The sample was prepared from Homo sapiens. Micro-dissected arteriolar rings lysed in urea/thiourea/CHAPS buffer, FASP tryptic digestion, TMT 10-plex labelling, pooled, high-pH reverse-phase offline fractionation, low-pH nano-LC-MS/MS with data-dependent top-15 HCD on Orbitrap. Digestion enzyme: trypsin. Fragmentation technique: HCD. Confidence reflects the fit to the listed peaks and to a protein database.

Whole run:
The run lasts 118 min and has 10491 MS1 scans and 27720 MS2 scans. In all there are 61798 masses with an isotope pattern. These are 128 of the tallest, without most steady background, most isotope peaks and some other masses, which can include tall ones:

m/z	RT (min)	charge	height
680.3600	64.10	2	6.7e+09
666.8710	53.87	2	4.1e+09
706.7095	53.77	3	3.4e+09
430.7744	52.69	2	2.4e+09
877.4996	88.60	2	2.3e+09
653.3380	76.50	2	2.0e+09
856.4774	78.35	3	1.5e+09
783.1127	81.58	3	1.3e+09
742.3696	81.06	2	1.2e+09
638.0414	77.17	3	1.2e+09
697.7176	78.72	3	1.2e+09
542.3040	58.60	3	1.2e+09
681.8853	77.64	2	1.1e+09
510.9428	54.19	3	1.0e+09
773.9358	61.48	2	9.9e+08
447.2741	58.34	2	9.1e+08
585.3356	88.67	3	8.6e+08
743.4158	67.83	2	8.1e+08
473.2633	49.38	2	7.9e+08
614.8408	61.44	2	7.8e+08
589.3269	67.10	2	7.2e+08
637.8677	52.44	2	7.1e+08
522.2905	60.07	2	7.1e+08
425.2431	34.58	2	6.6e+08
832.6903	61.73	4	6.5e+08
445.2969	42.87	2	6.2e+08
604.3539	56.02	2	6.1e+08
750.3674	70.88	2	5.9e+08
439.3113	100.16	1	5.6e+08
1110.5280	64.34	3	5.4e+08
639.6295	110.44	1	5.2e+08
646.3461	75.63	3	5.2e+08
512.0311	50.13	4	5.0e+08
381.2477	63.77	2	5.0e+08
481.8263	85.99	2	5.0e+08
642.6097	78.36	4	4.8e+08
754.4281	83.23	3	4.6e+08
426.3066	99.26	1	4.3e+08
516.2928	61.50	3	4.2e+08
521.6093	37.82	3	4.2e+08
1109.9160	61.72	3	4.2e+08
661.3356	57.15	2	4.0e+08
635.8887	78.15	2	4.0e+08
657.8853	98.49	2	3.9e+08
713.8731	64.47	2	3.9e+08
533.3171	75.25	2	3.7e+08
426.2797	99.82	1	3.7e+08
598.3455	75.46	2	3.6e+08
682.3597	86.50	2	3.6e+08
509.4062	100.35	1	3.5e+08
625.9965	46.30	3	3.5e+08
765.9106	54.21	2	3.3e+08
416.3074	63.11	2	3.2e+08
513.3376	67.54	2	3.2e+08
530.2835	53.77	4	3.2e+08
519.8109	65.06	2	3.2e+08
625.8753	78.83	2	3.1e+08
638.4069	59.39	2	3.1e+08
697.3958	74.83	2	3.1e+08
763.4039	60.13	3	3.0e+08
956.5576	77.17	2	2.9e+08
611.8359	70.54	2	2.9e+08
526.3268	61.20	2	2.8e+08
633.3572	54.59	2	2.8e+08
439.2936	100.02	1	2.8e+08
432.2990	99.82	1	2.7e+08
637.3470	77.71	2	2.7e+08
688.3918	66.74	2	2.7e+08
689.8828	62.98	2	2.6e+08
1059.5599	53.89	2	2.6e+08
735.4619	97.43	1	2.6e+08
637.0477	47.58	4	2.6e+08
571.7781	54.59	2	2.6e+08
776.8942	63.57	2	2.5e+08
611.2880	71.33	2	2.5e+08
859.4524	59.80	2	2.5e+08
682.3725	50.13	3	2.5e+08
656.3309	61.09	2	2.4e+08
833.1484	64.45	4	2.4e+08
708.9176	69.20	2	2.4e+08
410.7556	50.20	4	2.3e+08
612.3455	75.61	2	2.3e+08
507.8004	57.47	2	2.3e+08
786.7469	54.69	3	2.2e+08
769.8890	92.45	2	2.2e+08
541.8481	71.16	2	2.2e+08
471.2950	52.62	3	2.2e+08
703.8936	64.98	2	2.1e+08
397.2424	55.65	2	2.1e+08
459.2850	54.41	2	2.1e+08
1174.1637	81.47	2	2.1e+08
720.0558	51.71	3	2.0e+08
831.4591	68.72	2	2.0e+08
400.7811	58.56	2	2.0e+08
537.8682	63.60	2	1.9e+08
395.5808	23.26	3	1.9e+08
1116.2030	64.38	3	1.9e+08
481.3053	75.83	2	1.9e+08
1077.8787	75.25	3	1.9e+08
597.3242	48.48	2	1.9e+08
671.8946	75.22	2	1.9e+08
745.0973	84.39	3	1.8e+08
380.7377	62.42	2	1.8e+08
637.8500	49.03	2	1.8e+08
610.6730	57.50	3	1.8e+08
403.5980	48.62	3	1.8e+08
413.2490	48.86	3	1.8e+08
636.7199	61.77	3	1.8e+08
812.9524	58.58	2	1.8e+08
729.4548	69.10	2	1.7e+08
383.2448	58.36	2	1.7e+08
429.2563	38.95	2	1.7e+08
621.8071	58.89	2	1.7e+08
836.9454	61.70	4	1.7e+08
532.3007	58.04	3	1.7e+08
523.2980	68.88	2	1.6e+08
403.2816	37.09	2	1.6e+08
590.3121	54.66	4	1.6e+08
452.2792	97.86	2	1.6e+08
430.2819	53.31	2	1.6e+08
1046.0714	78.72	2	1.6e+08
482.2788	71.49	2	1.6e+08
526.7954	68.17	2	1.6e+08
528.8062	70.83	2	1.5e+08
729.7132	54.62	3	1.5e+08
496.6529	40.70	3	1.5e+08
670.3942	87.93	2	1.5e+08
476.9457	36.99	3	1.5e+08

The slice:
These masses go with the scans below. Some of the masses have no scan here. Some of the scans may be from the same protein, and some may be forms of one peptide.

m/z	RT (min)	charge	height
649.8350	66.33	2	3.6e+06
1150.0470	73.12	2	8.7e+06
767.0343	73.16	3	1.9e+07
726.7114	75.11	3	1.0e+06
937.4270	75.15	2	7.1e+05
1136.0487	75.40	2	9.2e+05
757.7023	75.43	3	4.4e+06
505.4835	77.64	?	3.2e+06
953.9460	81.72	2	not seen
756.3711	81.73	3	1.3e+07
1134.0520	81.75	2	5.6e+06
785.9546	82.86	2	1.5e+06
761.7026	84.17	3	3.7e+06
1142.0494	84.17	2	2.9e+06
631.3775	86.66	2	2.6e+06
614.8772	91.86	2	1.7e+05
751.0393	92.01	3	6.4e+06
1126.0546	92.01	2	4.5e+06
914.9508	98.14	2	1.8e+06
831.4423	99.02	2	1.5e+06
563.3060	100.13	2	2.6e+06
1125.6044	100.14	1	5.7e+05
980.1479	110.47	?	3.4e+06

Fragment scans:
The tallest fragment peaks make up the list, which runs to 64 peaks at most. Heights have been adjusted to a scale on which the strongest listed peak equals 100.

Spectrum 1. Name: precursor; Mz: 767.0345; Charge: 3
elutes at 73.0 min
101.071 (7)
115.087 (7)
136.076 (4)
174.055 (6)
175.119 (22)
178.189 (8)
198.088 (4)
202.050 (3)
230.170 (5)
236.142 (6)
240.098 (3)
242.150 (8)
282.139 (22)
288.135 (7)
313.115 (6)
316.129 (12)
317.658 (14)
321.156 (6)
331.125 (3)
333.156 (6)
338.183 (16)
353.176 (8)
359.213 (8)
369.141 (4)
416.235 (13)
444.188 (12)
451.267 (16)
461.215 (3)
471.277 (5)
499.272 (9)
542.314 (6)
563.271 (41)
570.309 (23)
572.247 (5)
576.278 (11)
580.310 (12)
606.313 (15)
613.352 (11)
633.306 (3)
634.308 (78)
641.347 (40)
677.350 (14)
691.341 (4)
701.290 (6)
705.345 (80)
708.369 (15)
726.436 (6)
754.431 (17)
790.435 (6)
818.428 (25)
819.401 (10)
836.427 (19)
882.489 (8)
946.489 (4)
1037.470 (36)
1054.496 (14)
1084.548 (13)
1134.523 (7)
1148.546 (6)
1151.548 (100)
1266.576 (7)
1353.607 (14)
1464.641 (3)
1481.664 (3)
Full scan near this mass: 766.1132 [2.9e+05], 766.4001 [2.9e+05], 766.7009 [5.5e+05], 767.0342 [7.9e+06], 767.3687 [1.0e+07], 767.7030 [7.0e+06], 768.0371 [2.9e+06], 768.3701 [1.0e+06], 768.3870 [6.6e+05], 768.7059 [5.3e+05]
Peaks accounted for: 175.119 -> y1; 338.183 -> y2; 451.267 -> y3; 580.310 -> y4; 708.369 -> y5; 836.427 -> y6; 1054.496 -> y7; 1151.548 -> y8; 576.278 -> y8 2+; 1266.576 -> y9; 1353.607 -> y10; 1481.664 -> y11; 359.213 -> b1; 416.235 -> b2; 563.271 -> b3; 634.308 -> b4; 705.345 -> b5; 818.428 -> b6; 946.489 -> b7; 1148.546 -> b9; 321.156 -> y2-NH3; 691.341 -> y5-NH3; 819.401 -> y6-NH3; 1037.470 -> y7-NH3; 1134.523 -> y8-NH3; 1464.641 -> y11-NH3; 499.272 -> b3-CH4SO; 570.309 -> b4-CH4SO; 641.347 -> b5-CH4SO; 754.431 -> b6-CH4SO; 882.489 -> b7-CH4SO; 1084.548 -> b9-CH4SO; 606.313 -> a4; 677.350 -> a5; 790.435 -> a6; 242.150 -> int. LQ; 288.135 -> int. PW(diox)-CO; 313.115 -> int. QSD-H2O; 316.129 -> int. PW(diox); 331.125 -> int. QSD; 444.188 -> int. PW(diox)Q; 572.247 -> int. PW(diox)QQ; 701.290 -> int. PW(diox)QQE; 101.071 -> Q immonium; 136.076 -> Y immonium; 230.170 -> cleaved tag
Call: (tmt)-EGM(ox)AALQSDPW(diox)QQELYR
Confidence: 0.90

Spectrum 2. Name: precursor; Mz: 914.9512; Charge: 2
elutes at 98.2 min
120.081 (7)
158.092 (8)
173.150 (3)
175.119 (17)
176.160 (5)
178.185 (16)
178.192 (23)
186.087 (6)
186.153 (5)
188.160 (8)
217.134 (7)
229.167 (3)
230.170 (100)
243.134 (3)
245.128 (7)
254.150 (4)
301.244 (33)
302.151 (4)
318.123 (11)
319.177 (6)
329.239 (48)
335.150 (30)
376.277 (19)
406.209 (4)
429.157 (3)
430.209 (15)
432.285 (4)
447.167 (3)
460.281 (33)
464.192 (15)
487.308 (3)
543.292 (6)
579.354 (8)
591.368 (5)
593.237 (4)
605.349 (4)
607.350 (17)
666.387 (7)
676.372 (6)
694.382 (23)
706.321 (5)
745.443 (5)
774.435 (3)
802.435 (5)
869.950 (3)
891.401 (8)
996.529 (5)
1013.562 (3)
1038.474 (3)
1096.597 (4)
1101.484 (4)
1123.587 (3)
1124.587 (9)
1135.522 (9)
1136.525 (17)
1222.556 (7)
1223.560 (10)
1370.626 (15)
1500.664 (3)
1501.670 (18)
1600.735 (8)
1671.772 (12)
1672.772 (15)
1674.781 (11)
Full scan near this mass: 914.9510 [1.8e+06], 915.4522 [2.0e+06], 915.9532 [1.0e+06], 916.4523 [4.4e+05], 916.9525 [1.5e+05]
Peaks accounted for: 175.119 -> y1; 335.150 -> y2; 464.192 -> y3; 593.237 -> y4; 706.321 -> y5; 891.401 -> y7; 1038.474 -> y8; 1135.522 -> y9; 1222.556 -> y10; 1500.664 -> y12; 329.239 -> b1; 460.281 -> b2; 607.350 -> b3; 694.382 -> b4; 1123.587 -> b8; 158.092 -> y1-NH3; 318.123 -> y2-NH3; 447.167 -> y3-NH3; 676.372 -> b4-H2O; 301.244 -> a1; 432.285 -> a2; 579.354 -> a3; 666.387 -> a4; 186.087 -> int. GQ; 217.134 -> int. PF-CO; 243.134 -> int. IE; 245.128 -> int. PF; 302.151 -> int. PFG; 430.209 -> int. PFGQ; 543.292 -> int. PFGQI; 120.081 -> F immonium; 230.170 -> cleaved tag; 1223.560 -> y10 iso1
Call: (tmt)-VMFSPFGQIEEC(cam)R
Confidence: 0.99

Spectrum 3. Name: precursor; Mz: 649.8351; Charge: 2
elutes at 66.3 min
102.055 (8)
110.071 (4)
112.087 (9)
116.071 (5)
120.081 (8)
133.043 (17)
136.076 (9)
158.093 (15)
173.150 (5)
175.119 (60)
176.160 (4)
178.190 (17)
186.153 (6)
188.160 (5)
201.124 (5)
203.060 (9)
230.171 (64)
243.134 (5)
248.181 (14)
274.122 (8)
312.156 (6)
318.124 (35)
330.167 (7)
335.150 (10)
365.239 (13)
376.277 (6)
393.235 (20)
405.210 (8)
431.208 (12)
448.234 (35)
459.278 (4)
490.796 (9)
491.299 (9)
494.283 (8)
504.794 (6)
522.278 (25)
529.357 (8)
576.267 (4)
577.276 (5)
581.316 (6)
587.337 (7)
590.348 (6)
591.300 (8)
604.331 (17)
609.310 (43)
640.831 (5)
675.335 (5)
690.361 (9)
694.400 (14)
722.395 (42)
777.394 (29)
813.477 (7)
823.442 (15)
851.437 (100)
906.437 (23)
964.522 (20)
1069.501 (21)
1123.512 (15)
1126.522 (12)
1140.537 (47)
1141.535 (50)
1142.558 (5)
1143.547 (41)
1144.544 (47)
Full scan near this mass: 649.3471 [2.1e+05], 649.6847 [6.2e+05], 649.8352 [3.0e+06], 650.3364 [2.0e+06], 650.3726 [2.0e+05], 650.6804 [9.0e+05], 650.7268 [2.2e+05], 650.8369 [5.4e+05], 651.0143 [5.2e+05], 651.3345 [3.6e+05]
Peaks accounted for: 175.119 -> y1; 335.150 -> y2; 448.234 -> y3; 577.276 -> y4; 690.361 -> y5; 777.394 -> y6; 906.437 -> y7; 393.235 -> b1; 522.278 -> b2; 609.310 -> b3; 722.395 -> b4; 851.437 -> b5; 964.522 -> b6; 158.093 -> y1-NH3; 318.124 -> y2-NH3; 431.208 -> y3-NH3; 591.300 -> b3-H2O; 365.239 -> a1; 494.283 -> a2; 581.316 -> a3; 694.400 -> a4; 823.442 -> a5; 640.831 -> precursor-H2O 2+; 201.124 -> int. SL; 243.134 -> int. LE; 274.122 -> int. LC(cam); 312.156 -> int. ESL-H2O; 330.167 -> int. ESL; 102.055 -> E immonium; 112.087 -> R-NH3 immonium; 133.043 -> C(cam) immonium; 136.076 -> Y immonium; 230.171 -> cleaved tag
Call: (tmt)-YESLELC(cam)R
Confidence: 0.99

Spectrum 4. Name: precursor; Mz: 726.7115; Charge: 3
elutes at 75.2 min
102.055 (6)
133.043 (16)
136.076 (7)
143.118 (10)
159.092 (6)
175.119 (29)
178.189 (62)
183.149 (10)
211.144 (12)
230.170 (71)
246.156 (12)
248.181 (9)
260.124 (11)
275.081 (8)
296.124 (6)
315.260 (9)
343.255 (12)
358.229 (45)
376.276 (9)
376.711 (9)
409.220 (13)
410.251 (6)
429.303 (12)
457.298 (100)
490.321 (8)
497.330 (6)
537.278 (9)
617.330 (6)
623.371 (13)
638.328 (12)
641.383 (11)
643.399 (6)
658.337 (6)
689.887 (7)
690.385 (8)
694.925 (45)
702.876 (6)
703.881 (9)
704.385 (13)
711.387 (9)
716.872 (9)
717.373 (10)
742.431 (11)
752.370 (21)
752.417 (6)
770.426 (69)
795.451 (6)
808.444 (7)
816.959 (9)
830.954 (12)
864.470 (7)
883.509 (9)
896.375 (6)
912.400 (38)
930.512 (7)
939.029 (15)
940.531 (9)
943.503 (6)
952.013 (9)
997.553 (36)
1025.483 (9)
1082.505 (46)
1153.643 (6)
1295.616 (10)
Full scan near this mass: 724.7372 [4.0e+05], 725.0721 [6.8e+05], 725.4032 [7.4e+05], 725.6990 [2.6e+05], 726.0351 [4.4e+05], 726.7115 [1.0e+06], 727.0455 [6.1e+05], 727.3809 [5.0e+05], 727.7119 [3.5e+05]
Peaks accounted for: 175.119 -> y1; 246.156 -> y2; 409.220 -> y3; 537.278 -> y4; 638.328 -> y5; 752.370 -> y6; 912.400 -> y7; 1025.483 -> y8; 1082.505 -> y9; 1295.616 -> y12; 358.229 -> b1; 457.298 -> b2; 641.383 -> b4; 770.426 -> b5; 883.509 -> b6; 940.531 -> b7; 997.553 -> b8; 1153.643 -> b10; 623.371 -> b4-H2O; 752.417 -> b5-H2O; 429.303 -> a2; 742.431 -> a5; 275.081 -> int. C(cam)N; 102.055 -> E immonium; 133.043 -> C(cam) immonium; 136.076 -> Y immonium; 230.170 -> cleaved tag
Call: (tmt)-QVPSELGGVGLC(cam)NTQYAR
Confidence: 0.99

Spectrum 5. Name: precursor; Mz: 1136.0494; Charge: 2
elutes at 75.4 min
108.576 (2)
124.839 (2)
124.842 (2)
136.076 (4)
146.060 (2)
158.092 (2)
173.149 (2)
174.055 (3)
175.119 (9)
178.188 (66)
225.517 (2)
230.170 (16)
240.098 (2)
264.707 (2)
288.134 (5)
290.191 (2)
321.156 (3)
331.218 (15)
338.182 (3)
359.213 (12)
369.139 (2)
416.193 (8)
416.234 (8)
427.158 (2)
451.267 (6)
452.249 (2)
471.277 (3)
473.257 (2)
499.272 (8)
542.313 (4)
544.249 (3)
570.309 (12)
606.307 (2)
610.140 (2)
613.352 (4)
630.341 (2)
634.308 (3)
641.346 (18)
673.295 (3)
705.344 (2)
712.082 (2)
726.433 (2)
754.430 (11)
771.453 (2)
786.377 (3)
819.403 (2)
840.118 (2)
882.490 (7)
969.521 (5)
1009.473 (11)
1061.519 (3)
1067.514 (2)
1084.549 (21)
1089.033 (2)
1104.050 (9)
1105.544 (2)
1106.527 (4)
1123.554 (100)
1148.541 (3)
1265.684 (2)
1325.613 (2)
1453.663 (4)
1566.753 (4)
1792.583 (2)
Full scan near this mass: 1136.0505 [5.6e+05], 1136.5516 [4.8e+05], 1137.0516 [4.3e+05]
Against scan 1, the neutral mass is about 28.00 Da lighter. The peaks in common include scan 1's b1, b2, b4, b5, b9, y1, y2 and y3. Moved by the same mass: scan 1's y8 to 1123.554, y10 to 1325.613, y11 to 1453.663.
Peaks accounted for: 175.119 -> y1; 338.182 -> y2; 451.267 -> y3; 1123.554 -> y8; 1325.613 -> y10; 1453.663 -> y11; 1566.753 -> y12; 819.403 -> y13 2+; 359.213 -> b1; 416.234 -> b2; 634.308 -> b4; 705.344 -> b5; 1148.541 -> b9; 158.092 -> y1-NH3; 321.156 -> y2-NH3; 1009.473 -> y7-NH3; 1105.544 -> y8-H2O; 1106.527 -> y8-NH3; 499.272 -> b3-CH4SO; 570.309 -> b4-CH4SO; 641.346 -> b5-CH4SO; 754.430 -> b6-CH4SO; 882.490 -> b7-CH4SO; 969.521 -> b8-CH4SO; 1084.549 -> b9-CH4SO; 331.218 -> a1; 1104.050 -> precursor-CH4SO 2+; 288.134 -> int. PW(kyn); 416.193 -> int. PW(kyn)Q; 544.249 -> int. PW(kyn)QQ; 673.295 -> int. PW(kyn)QQE; 786.377 -> int. PW(kyn)QQEL; 136.076 -> Y immonium; 230.170 -> cleaved tag
Call: (tmt)-EGM(ox)AALQSDPW(kyn)QQELYR
Confidence: 0.85
Could also be: another sequence or form (0.15)

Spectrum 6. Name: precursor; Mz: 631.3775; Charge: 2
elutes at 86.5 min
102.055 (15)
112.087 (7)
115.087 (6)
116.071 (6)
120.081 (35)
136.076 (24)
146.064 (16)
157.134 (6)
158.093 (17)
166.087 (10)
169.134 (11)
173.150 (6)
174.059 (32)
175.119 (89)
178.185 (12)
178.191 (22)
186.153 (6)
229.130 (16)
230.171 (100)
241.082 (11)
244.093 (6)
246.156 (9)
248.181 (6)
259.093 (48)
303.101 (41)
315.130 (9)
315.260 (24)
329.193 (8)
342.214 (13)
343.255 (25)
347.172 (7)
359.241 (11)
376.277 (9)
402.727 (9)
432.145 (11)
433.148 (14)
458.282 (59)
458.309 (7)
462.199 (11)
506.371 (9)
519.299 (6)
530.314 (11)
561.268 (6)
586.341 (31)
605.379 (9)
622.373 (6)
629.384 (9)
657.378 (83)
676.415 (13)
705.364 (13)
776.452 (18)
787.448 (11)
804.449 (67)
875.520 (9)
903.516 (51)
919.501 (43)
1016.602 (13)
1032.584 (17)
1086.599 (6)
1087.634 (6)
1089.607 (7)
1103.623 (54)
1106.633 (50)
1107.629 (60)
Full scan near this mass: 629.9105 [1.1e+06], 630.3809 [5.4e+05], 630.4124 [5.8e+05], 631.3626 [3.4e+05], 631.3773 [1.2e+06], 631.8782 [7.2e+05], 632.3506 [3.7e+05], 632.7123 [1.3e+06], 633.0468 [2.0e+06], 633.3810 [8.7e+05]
Peaks accounted for: 175.119 -> y1; 246.156 -> y2; 359.241 -> y3; 458.309 -> y4; 605.379 -> y5; 676.415 -> y6; 919.501 -> y8; 343.255 -> b1; 458.282 -> b2; 586.341 -> b3; 657.378 -> b4; 804.449 -> b5; 903.516 -> b6; 1016.602 -> b7; 1087.634 -> b8; 158.093 -> y1-NH3; 229.130 -> y2-NH3; 342.214 -> y3-NH3; 787.448 -> y7-NH3; 315.260 -> a1; 629.384 -> a4; 776.452 -> a5; 875.520 -> a6; 622.373 -> precursor-H2O 2+; 244.093 -> int. DQ; 315.130 -> int. DQA; 347.172 -> int. QAF; 462.199 -> int. DQAF; 112.087 -> R-NH3 immonium; 120.081 -> F immonium; 230.171 -> cleaved tag
Call: (tmt)-IDQAFVLAR
Confidence: 0.99

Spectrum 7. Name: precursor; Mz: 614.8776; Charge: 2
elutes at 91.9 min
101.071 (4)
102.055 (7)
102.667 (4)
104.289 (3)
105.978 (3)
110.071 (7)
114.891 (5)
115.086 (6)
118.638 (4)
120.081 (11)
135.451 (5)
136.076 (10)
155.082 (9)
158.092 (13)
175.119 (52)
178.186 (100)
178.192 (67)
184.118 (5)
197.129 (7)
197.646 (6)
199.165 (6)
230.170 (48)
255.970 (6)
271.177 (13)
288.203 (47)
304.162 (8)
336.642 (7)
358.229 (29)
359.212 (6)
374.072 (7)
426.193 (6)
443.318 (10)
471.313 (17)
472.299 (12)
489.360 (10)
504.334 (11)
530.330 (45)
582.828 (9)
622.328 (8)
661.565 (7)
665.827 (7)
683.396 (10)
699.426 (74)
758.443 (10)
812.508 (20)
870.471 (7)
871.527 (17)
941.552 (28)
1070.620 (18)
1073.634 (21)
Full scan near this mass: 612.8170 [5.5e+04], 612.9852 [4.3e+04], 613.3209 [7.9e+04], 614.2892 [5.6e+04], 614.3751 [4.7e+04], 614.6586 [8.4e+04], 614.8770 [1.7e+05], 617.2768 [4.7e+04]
Peaks accounted for: 175.119 -> y1; 288.203 -> y2; 530.330 -> y4; 758.443 -> y6; 871.527 -> y7; 358.229 -> b1; 471.313 -> b2; 699.426 -> b4; 812.508 -> b5; 941.552 -> b6; 158.092 -> y1-NH3; 271.177 -> y2-NH3; 443.318 -> a2; 101.071 -> Q immonium; 102.055 -> E immonium; 230.170 -> cleaved tag
Call: (tmt)-QLLDLELR
Confidence: 0.99

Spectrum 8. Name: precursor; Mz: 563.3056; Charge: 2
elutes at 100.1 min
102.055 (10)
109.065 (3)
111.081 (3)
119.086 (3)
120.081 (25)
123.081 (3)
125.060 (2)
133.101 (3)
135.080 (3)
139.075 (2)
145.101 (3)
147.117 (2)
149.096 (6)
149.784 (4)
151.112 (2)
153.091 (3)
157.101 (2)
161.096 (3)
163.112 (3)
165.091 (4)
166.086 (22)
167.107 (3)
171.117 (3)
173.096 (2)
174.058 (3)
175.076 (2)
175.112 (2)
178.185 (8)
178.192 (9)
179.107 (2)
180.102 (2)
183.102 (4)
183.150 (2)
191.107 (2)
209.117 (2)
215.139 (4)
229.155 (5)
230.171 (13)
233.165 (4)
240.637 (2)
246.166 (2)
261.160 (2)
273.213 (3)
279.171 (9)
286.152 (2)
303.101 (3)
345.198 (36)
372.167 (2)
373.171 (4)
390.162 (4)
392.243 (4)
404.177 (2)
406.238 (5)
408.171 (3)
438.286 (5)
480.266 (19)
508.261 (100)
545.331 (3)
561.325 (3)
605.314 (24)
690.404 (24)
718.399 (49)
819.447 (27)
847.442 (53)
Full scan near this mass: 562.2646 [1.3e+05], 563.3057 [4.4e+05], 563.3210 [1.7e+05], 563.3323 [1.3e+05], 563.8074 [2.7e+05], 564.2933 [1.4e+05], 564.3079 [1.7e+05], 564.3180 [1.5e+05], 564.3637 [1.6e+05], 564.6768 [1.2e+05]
Peaks accounted for: 166.086 -> y1; 279.171 -> y2; 345.198 -> b1; 508.261 -> b2; 605.314 -> b3; 718.399 -> b4; 847.442 -> b5; 261.160 -> y2-H2O; 480.266 -> a2; 690.404 -> a4; 819.447 -> a5; 102.055 -> E immonium; 120.081 -> F immonium; 230.171 -> cleaved tag
Call: (tmt)-DYPLELF
Confidence: 0.98

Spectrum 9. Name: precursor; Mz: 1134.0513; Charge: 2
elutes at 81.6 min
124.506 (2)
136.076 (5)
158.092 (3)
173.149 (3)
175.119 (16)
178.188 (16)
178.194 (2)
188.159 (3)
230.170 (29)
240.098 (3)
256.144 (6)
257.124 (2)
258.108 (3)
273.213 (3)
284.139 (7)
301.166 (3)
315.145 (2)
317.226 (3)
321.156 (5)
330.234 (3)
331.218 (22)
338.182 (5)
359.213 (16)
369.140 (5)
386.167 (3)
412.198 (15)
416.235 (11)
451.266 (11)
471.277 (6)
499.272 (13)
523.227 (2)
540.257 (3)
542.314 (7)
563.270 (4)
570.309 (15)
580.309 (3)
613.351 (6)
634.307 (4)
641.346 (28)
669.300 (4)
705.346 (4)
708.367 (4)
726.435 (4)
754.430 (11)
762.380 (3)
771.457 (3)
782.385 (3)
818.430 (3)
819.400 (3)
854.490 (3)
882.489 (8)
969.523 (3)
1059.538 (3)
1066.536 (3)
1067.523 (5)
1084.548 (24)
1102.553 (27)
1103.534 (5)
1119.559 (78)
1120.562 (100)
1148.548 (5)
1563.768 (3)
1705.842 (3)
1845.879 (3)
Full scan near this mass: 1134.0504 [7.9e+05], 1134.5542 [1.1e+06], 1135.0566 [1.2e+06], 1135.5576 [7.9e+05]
Relative to scan 5, the neutral mass is about 4.00 Da lighter. The peaks in common include scan 5's b1, b2, b4, b5, b9, y1, y2 and y3. Shifted by that mass: that scan's y8 to 1119.559.
Peaks accounted for: 175.119 -> y1; 338.182 -> y2; 451.266 -> y3; 580.309 -> y4; 708.367 -> y5; 1119.559 -> y8; 359.213 -> b1; 416.235 -> b2; 563.270 -> b3; 634.307 -> b4; 705.346 -> b5; 818.430 -> b6; 1148.548 -> b9; 158.092 -> y1-NH3; 321.156 -> y2-NH3; 819.400 -> y6-NH3; 499.272 -> b3-CH4SO; 570.309 -> b4-CH4SO; 641.346 -> b5-CH4SO; 754.430 -> b6-CH4SO; 882.489 -> b7-CH4SO; 969.523 -> b8-CH4SO; 1084.548 -> b9-CH4SO; 331.218 -> a1; 386.167 -> int. QQE; 412.198 -> int. PWQ; 540.257 -> int. PWQQ; 669.300 -> int. PWQQE; 782.385 -> int. PWQQEL; 136.076 -> Y immonium; 230.170 -> cleaved tag; 1120.562 -> y8 iso1
Call: (tmt)-EGM(ox)AALQSDPWQQELYR
Confidence: 0.99

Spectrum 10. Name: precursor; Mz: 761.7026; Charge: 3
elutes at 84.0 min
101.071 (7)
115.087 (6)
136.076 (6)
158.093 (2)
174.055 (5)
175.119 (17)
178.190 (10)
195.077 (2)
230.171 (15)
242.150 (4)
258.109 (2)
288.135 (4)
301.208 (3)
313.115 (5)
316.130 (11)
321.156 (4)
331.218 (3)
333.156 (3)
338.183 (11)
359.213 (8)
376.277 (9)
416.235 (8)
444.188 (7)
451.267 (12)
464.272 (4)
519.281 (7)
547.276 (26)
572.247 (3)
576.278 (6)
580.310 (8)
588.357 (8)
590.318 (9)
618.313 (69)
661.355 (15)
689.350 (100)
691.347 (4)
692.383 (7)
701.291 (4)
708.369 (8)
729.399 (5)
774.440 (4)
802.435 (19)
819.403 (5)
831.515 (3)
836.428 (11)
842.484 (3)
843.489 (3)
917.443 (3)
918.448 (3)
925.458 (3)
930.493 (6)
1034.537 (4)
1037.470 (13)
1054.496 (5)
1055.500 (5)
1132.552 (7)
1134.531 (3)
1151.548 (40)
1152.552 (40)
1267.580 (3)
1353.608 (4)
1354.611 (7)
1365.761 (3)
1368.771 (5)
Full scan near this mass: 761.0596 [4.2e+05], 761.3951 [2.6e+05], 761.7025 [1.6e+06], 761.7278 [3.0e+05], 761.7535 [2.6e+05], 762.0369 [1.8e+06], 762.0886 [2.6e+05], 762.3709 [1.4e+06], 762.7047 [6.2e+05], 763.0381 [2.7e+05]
Relative to scan 1, the neutral mass is about 16.00 Da lighter. Recurring here: scan 1's y3, y4, y5, y6, y7, y8, y8 2+ and y10. Moved by the same mass: scan 1's b3 to 547.276, b4 to 618.313, b5 to 689.350, b6 to 802.435, b7 to 930.493.
Peaks accounted for: 175.119 -> y1; 338.183 -> y2; 451.267 -> y3; 580.310 -> y4; 708.369 -> y5; 836.428 -> y6; 1054.496 -> y7; 1151.548 -> y8; 576.278 -> y8 2+; 1353.608 -> y10; 359.213 -> b1; 416.235 -> b2; 547.276 -> b3; 618.313 -> b4; 689.350 -> b5; 802.435 -> b6; 930.493 -> b7; 1132.552 -> b9; 158.093 -> y1-NH3; 321.156 -> y2-NH3; 691.347 -> y5-NH3; 819.403 -> y6-NH3; 1037.470 -> y7-NH3; 1134.531 -> y8-NH3; 331.218 -> a1; 519.281 -> a3; 590.318 -> a4; 661.355 -> a5; 774.440 -> a6; 242.150 -> int. LQ; 258.109 -> int. QE; 288.135 -> int. PW(diox)-CO; 316.130 -> int. PW(diox); 444.188 -> int. PW(diox)Q; 572.247 -> int. PW(diox)QQ; 701.291 -> int. PW(diox)QQE; 101.071 -> Q immonium; 136.076 -> Y immonium; 230.171 -> cleaved tag; 1055.500 -> y7 iso1; 1152.552 -> y8 iso1
Call: (tmt)-EGMAALQSDPW(diox)QQELYR
Confidence: 0.90

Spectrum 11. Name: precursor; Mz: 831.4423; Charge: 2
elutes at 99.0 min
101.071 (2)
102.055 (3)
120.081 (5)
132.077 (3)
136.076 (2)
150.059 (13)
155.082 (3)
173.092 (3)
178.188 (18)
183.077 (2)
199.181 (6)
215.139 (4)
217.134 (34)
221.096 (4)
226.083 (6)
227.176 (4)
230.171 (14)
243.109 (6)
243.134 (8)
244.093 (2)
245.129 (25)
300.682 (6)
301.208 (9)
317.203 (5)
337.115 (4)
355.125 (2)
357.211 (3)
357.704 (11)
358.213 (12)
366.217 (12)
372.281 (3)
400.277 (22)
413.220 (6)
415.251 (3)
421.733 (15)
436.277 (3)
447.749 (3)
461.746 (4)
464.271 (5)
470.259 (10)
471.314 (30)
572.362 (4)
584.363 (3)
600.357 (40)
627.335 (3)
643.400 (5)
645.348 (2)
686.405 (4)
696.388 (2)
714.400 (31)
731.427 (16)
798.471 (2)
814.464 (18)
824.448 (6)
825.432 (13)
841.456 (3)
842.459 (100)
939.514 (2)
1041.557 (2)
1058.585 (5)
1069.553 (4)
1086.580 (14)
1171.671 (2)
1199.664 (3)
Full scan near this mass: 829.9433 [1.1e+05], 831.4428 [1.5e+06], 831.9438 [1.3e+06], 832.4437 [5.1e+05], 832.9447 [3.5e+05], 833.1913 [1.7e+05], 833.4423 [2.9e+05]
Peaks accounted for: 150.059 -> y1; 221.096 -> y2; 301.208 -> b1; 400.277 -> b2; 471.314 -> b3; 600.357 -> b4; 714.400 -> b5; 842.459 -> b6; 939.514 -> b7; 1086.580 -> b8; 1199.664 -> b9; 696.388 -> b5-H2O; 824.448 -> b6-H2O; 825.432 -> b6-NH3; 1069.553 -> b8-NH3; 372.281 -> a2; 572.362 -> a4; 686.405 -> a5; 814.464 -> a6; 1058.585 -> a8; 1171.671 -> a9; 199.181 -> int. LI-CO; 215.139 -> int. IE-CO; 217.134 -> int. PF-CO; 226.083 -> int. EN-H2O; 227.176 -> int. LI; 243.109 -> int. NQ; 243.134 -> int. IE; 244.093 -> int. EN; 245.129 -> int. PF; 358.213 -> int. PFL; 101.071 -> Q immonium; 102.055 -> E immonium; 120.081 -> F immonium; 230.171 -> cleaved tag
Call: (tmt)-AVAENQPFLIEAM
Confidence: 0.99

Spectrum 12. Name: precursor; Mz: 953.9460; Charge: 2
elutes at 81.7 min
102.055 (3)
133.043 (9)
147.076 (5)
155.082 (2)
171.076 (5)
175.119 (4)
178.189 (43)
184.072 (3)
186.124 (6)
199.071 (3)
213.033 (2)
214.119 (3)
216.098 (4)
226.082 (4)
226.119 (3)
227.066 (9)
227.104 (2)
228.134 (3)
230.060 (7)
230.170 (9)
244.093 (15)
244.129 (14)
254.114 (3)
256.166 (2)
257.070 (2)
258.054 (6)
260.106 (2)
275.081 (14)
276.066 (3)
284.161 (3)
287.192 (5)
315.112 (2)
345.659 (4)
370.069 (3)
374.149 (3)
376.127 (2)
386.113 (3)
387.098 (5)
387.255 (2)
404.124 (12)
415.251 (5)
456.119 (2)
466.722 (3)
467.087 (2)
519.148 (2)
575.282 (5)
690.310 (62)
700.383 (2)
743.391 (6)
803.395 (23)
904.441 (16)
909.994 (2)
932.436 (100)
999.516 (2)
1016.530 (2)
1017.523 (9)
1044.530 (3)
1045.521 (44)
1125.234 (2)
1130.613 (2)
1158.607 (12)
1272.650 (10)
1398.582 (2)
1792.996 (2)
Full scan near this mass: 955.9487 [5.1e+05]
Peaks accounted for: 287.192 -> b1; 415.251 -> b2; 575.282 -> b3; 690.310 -> b4; 803.395 -> b5; 932.436 -> b6; 1045.521 -> b7; 1158.607 -> b8; 1272.650 -> b9; 244.093 -> y2-H2O; 519.148 -> y4-NH3; 387.255 -> a2; 904.441 -> a6; 1017.523 -> a7; 1130.613 -> a8; 186.124 -> int. NV-CO; 214.119 -> int. NV; 228.134 -> int. IN; 260.106 -> int. VC(cam); 275.081 -> int. C(cam)N; 276.066 -> int. C(cam)D; 374.149 -> int. NVC(cam); 404.124 -> int. QC(cam)D; 102.055 -> E immonium; 133.043 -> C(cam) immonium; 230.170 -> cleaved tag
Call: (tmt)-GQC(cam)DLELINVC(cam)NEN
Confidence: 0.98

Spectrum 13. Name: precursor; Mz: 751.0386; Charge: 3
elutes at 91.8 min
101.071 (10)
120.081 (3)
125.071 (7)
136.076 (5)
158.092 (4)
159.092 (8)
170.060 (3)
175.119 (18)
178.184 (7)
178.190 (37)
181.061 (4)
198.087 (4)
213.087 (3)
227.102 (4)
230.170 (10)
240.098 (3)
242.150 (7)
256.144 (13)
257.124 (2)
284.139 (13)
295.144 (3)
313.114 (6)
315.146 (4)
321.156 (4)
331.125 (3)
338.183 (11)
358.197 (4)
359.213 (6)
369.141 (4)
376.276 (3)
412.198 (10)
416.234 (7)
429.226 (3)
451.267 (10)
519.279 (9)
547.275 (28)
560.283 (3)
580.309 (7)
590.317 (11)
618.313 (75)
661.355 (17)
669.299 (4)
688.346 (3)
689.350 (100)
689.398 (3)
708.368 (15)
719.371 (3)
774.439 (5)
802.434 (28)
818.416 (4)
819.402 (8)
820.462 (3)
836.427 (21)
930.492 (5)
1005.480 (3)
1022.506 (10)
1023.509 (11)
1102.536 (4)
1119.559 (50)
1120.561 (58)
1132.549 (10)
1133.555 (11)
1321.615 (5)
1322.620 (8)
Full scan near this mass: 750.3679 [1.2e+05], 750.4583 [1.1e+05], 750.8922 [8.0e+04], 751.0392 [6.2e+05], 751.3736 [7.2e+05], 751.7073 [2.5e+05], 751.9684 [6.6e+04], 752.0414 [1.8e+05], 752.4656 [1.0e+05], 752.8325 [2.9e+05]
Compared with scan 9, the neutral mass is about 15.99 Da lighter. Recurring here: scan 9's b1, b2, y1, y2, y3, y4, y5 and y8. Moved by the same mass: that scan's b3 to 547.275, b4 to 618.313, b5 to 689.350, b6 to 802.434, b9 to 1132.549.
Peaks accounted for: 175.119 -> y1; 338.183 -> y2; 451.267 -> y3; 580.309 -> y4; 708.368 -> y5; 836.427 -> y6; 1022.506 -> y7; 1119.559 -> y8; 560.283 -> y8 2+; 1321.615 -> y10; 359.213 -> b1; 416.234 -> b2; 547.275 -> b3; 618.313 -> b4; 689.350 -> b5; 802.434 -> b6; 930.492 -> b7; 1132.549 -> b9; 158.092 -> y1-NH3; 321.156 -> y2-NH3; 818.416 -> y6-H2O; 819.402 -> y6-NH3; 1005.480 -> y7-NH3; 1102.536 -> y8-NH3; 519.279 -> a3; 590.317 -> a4; 661.355 -> a5; 774.439 -> a6; 213.087 -> int. DP; 242.150 -> int. LQ; 256.144 -> int. PW-CO; 257.124 -> int. QQ; 284.139 -> int. PW; 313.114 -> int. QSD-H2O; 315.146 -> int. WQ; 331.125 -> int. QSD; 412.198 -> int. PWQ; 669.299 -> int. PWQQE; 101.071 -> Q immonium; 136.076 -> Y immonium; 159.092 -> W immonium; 230.170 -> cleaved tag; 1023.509 -> y7 iso1; 1120.561 -> y8 iso1; 1133.555 -> b9 iso1
Call: (tmt)-EGMAALQSDPWQQELYR
Confidence: 0.99

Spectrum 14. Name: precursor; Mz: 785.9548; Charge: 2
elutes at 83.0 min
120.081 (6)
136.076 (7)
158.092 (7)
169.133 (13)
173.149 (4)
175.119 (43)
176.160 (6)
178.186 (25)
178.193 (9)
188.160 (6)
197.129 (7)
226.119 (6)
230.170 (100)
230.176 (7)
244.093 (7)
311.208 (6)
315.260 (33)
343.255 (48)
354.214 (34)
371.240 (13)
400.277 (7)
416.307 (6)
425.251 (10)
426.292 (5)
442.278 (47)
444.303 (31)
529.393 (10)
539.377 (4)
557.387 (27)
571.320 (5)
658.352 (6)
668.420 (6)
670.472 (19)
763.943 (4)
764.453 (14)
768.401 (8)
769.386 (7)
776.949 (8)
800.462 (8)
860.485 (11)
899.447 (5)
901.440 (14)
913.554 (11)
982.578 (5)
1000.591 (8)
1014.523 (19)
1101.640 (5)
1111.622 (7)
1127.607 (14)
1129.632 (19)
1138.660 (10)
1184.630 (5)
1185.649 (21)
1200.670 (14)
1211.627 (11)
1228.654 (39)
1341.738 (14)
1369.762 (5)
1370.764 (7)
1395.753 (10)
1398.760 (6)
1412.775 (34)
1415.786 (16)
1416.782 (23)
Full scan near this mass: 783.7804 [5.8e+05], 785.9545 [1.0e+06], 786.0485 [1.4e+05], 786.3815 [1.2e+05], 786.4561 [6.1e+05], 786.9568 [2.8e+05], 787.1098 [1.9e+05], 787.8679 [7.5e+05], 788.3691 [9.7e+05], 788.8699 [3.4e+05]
Peaks accounted for: 175.119 -> y1; 371.240 -> y3; 442.278 -> y4; 571.320 -> y5; 658.352 -> y6; 901.440 -> y8; 1014.523 -> y9; 1127.607 -> y10; 1228.654 -> y11; 343.255 -> b1; 444.303 -> b2; 557.387 -> b3; 670.472 -> b4; 913.554 -> b6; 1000.591 -> b7; 1129.632 -> b8; 1200.670 -> b9; 158.092 -> y1-NH3; 354.214 -> y3-NH3; 425.251 -> y4-NH3; 768.401 -> y7-H2O; 769.386 -> y7-NH3; 1211.627 -> y11-NH3; 426.292 -> b2-H2O; 539.377 -> b3-H2O; 982.578 -> b7-H2O; 1111.622 -> b8-H2O; 315.260 -> a1; 416.307 -> a2; 529.393 -> a3; 1101.640 -> a8; 776.949 -> precursor-H2O 2+; 169.133 -> int. PV-CO; 197.129 -> int. PV; 244.093 -> int. DQ; 230.170 -> cleaved tag
Call: (tmt)-LTILDQSEAPVR
Confidence: 0.99

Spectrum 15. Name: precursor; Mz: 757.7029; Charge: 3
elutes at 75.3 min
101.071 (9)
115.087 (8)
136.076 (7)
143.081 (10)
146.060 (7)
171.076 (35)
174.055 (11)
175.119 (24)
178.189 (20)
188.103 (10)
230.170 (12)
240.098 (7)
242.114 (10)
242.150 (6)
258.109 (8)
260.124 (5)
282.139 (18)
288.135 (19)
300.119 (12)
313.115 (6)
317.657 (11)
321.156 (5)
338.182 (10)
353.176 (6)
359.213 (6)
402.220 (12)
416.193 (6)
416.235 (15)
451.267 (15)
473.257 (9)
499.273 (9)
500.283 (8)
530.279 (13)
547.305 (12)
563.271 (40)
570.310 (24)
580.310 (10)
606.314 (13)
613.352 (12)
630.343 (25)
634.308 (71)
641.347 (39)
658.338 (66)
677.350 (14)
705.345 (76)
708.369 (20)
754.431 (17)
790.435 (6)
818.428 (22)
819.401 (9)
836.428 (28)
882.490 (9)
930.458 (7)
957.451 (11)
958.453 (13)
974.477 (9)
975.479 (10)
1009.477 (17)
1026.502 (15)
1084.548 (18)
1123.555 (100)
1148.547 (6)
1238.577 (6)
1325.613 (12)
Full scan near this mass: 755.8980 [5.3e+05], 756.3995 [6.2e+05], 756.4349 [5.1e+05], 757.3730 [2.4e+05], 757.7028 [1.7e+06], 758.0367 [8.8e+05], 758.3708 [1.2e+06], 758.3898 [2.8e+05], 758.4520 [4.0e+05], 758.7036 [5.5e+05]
Same neutral mass as scan 5, in a different charge state and at about the same time. Recurring here: that scan's b5, b9, y1, y2, y3, y8, y10 and y13 2+.
Peaks accounted for: 175.119 -> y1; 338.182 -> y2; 451.267 -> y3; 580.310 -> y4; 708.369 -> y5; 836.428 -> y6; 1026.502 -> y7; 1123.555 -> y8; 1238.577 -> y9; 1325.613 -> y10; 819.401 -> y13 2+; 359.213 -> b1; 416.235 -> b2; 563.271 -> b3; 634.308 -> b4; 705.345 -> b5; 818.428 -> b6; 1148.547 -> b9; 321.156 -> y2-NH3; 1009.477 -> y7-NH3; 499.273 -> b3-CH4SO; 570.310 -> b4-CH4SO; 641.347 -> b5-CH4SO; 754.431 -> b6-CH4SO; 882.490 -> b7-CH4SO; 1084.548 -> b9-CH4SO; 606.314 -> a4; 677.350 -> a5; 790.435 -> a6; 115.087 -> int. AA-CO; 143.081 -> int. AA; 240.098 -> int. QE-H2O; 242.150 -> int. LQ; 258.109 -> int. QE; 288.135 -> int. PW(kyn); 300.119 -> int. SDP; 416.193 -> int. PW(kyn)Q; 101.071 -> Q immonium; 136.076 -> Y immonium; 230.170 -> cleaved tag
Call: (tmt)-EGM(ox)AALQSDPW(kyn)QQELYR
Confidence: 0.90

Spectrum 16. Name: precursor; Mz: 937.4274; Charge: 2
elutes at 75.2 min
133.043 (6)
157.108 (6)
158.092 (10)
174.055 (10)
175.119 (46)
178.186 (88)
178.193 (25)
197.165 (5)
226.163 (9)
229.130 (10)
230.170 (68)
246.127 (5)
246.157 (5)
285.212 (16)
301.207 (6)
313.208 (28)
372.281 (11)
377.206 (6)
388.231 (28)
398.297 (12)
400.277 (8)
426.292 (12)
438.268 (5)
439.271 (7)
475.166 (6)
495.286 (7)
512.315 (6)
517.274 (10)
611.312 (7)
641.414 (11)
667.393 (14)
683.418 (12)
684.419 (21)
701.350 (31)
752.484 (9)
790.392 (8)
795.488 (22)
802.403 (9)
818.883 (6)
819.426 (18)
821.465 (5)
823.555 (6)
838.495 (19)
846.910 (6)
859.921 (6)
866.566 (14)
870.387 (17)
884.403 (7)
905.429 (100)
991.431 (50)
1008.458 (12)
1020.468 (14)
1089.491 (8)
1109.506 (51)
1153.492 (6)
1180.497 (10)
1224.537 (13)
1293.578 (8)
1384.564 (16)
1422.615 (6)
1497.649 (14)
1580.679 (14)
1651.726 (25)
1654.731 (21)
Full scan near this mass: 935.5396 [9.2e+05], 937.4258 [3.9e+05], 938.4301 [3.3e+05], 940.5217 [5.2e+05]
Peaks accounted for: 175.119 -> y1; 246.157 -> y2; 388.231 -> y4; 517.274 -> y5; 790.392 -> y7; 1008.458 -> y8; 1109.506 -> y9; 1224.537 -> y10; 1384.564 -> y11; 1497.649 -> y12; 377.206 -> b1; 157.108 -> y1-H2O; 158.092 -> y1-NH3; 229.130 -> y2-NH3; 991.431 -> y8-NH3; 426.292 -> b2-CH4SO; 701.350 -> b4-CH4SO; 802.403 -> b5-CH4SO; 1020.468 -> b6-CH4SO; 1180.497 -> b7-CH4SO; 1293.578 -> b8-CH4SO; 905.429 -> precursor-CH4SO 2+; 133.043 -> C(cam) immonium; 230.170 -> cleaved tag
Call: (tmt)-M(ox)LC(cam)DTW(diox)C(cam)IEAAAR
Confidence: 0.90

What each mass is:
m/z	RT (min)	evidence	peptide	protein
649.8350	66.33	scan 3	(tmt)-YESLELC(cam)R	CLTC
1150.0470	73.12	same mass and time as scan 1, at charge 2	(tmt)-EGM(ox)AALQSDPW(diox)QQELYR	ACADVL
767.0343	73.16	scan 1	(tmt)-EGM(ox)AALQSDPW(diox)QQELYR	ACADVL
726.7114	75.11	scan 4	(tmt)-QVPSELGGVGLC(cam)NTQYAR	ACADVL
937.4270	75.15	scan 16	(tmt)-M(ox)LC(cam)DTW(diox)C(cam)IEAAAR	ACADVL
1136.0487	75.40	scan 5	(tmt)-EGM(ox)AALQSDPW(kyn)QQELYR	ACADVL
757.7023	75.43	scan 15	(tmt)-EGM(ox)AALQSDPW(kyn)QQELYR	ACADVL
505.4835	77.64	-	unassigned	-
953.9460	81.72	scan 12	(tmt)-GQC(cam)DLELINVC(cam)NEN	CLTC
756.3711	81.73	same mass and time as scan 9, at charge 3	(tmt)-EGM(ox)AALQSDPWQQELYR	ACADVL
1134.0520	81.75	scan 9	(tmt)-EGM(ox)AALQSDPWQQELYR	ACADVL
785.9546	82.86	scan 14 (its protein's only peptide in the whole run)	(tmt)-LTILDQSEAPVR	TRAF6 (rests on one peptide)
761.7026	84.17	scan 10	(tmt)-EGMAALQSDPW(diox)QQELYR	ACADVL
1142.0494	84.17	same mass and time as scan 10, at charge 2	(tmt)-EGMAALQSDPW(diox)QQELYR	ACADVL
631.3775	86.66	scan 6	(tmt)-IDQAFVLAR	CSAD
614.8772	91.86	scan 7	(tmt)-QLLDLELR	CSAD
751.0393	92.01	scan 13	(tmt)-EGMAALQSDPWQQELYR	ACADVL
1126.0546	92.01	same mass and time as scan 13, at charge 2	(tmt)-EGMAALQSDPWQQELYR	ACADVL
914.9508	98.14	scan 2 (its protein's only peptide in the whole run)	(tmt)-VMFSPFGQIEEC(cam)R	CELF2 (rests on one peptide)
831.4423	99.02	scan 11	(tmt)-AVAENQPFLIEAM	BCKDHA
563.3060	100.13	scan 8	(tmt)-DYPLELF	BCKDHA
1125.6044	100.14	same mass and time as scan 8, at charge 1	(tmt)-DYPLELF	BCKDHA
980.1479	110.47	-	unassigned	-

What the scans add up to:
- Scans 1, 4, 5, 9, 10, 13, 15 and 16: 3 peptides of Very long-chain specific acyl-CoA dehydrogenase, mitochondrial (ACADVL, P49748). These scans cover residues 145-162, 601-613 and 616-632 of its 655 residues.
- Scans 3 and 12: 2 peptides of Clathrin heavy chain 1 (CLTC, Q00610). These scans cover residues 430-437 and 924-937 of its 1675 residues.
- Scans 6 and 7: 2 peptides of Cysteine sulfinic acid decarboxylase (CSAD, Q9Y600). These scans cover residues 54-61 and 381-389 of its 493 residues.
- Scans 8 and 11: 2 peptides of 2-oxoisovalerate dehydrogenase subunit alpha, mitochondrial (BCKDHA, P12694). These scans cover residues 168-174 and 317-329 of its 445 residues.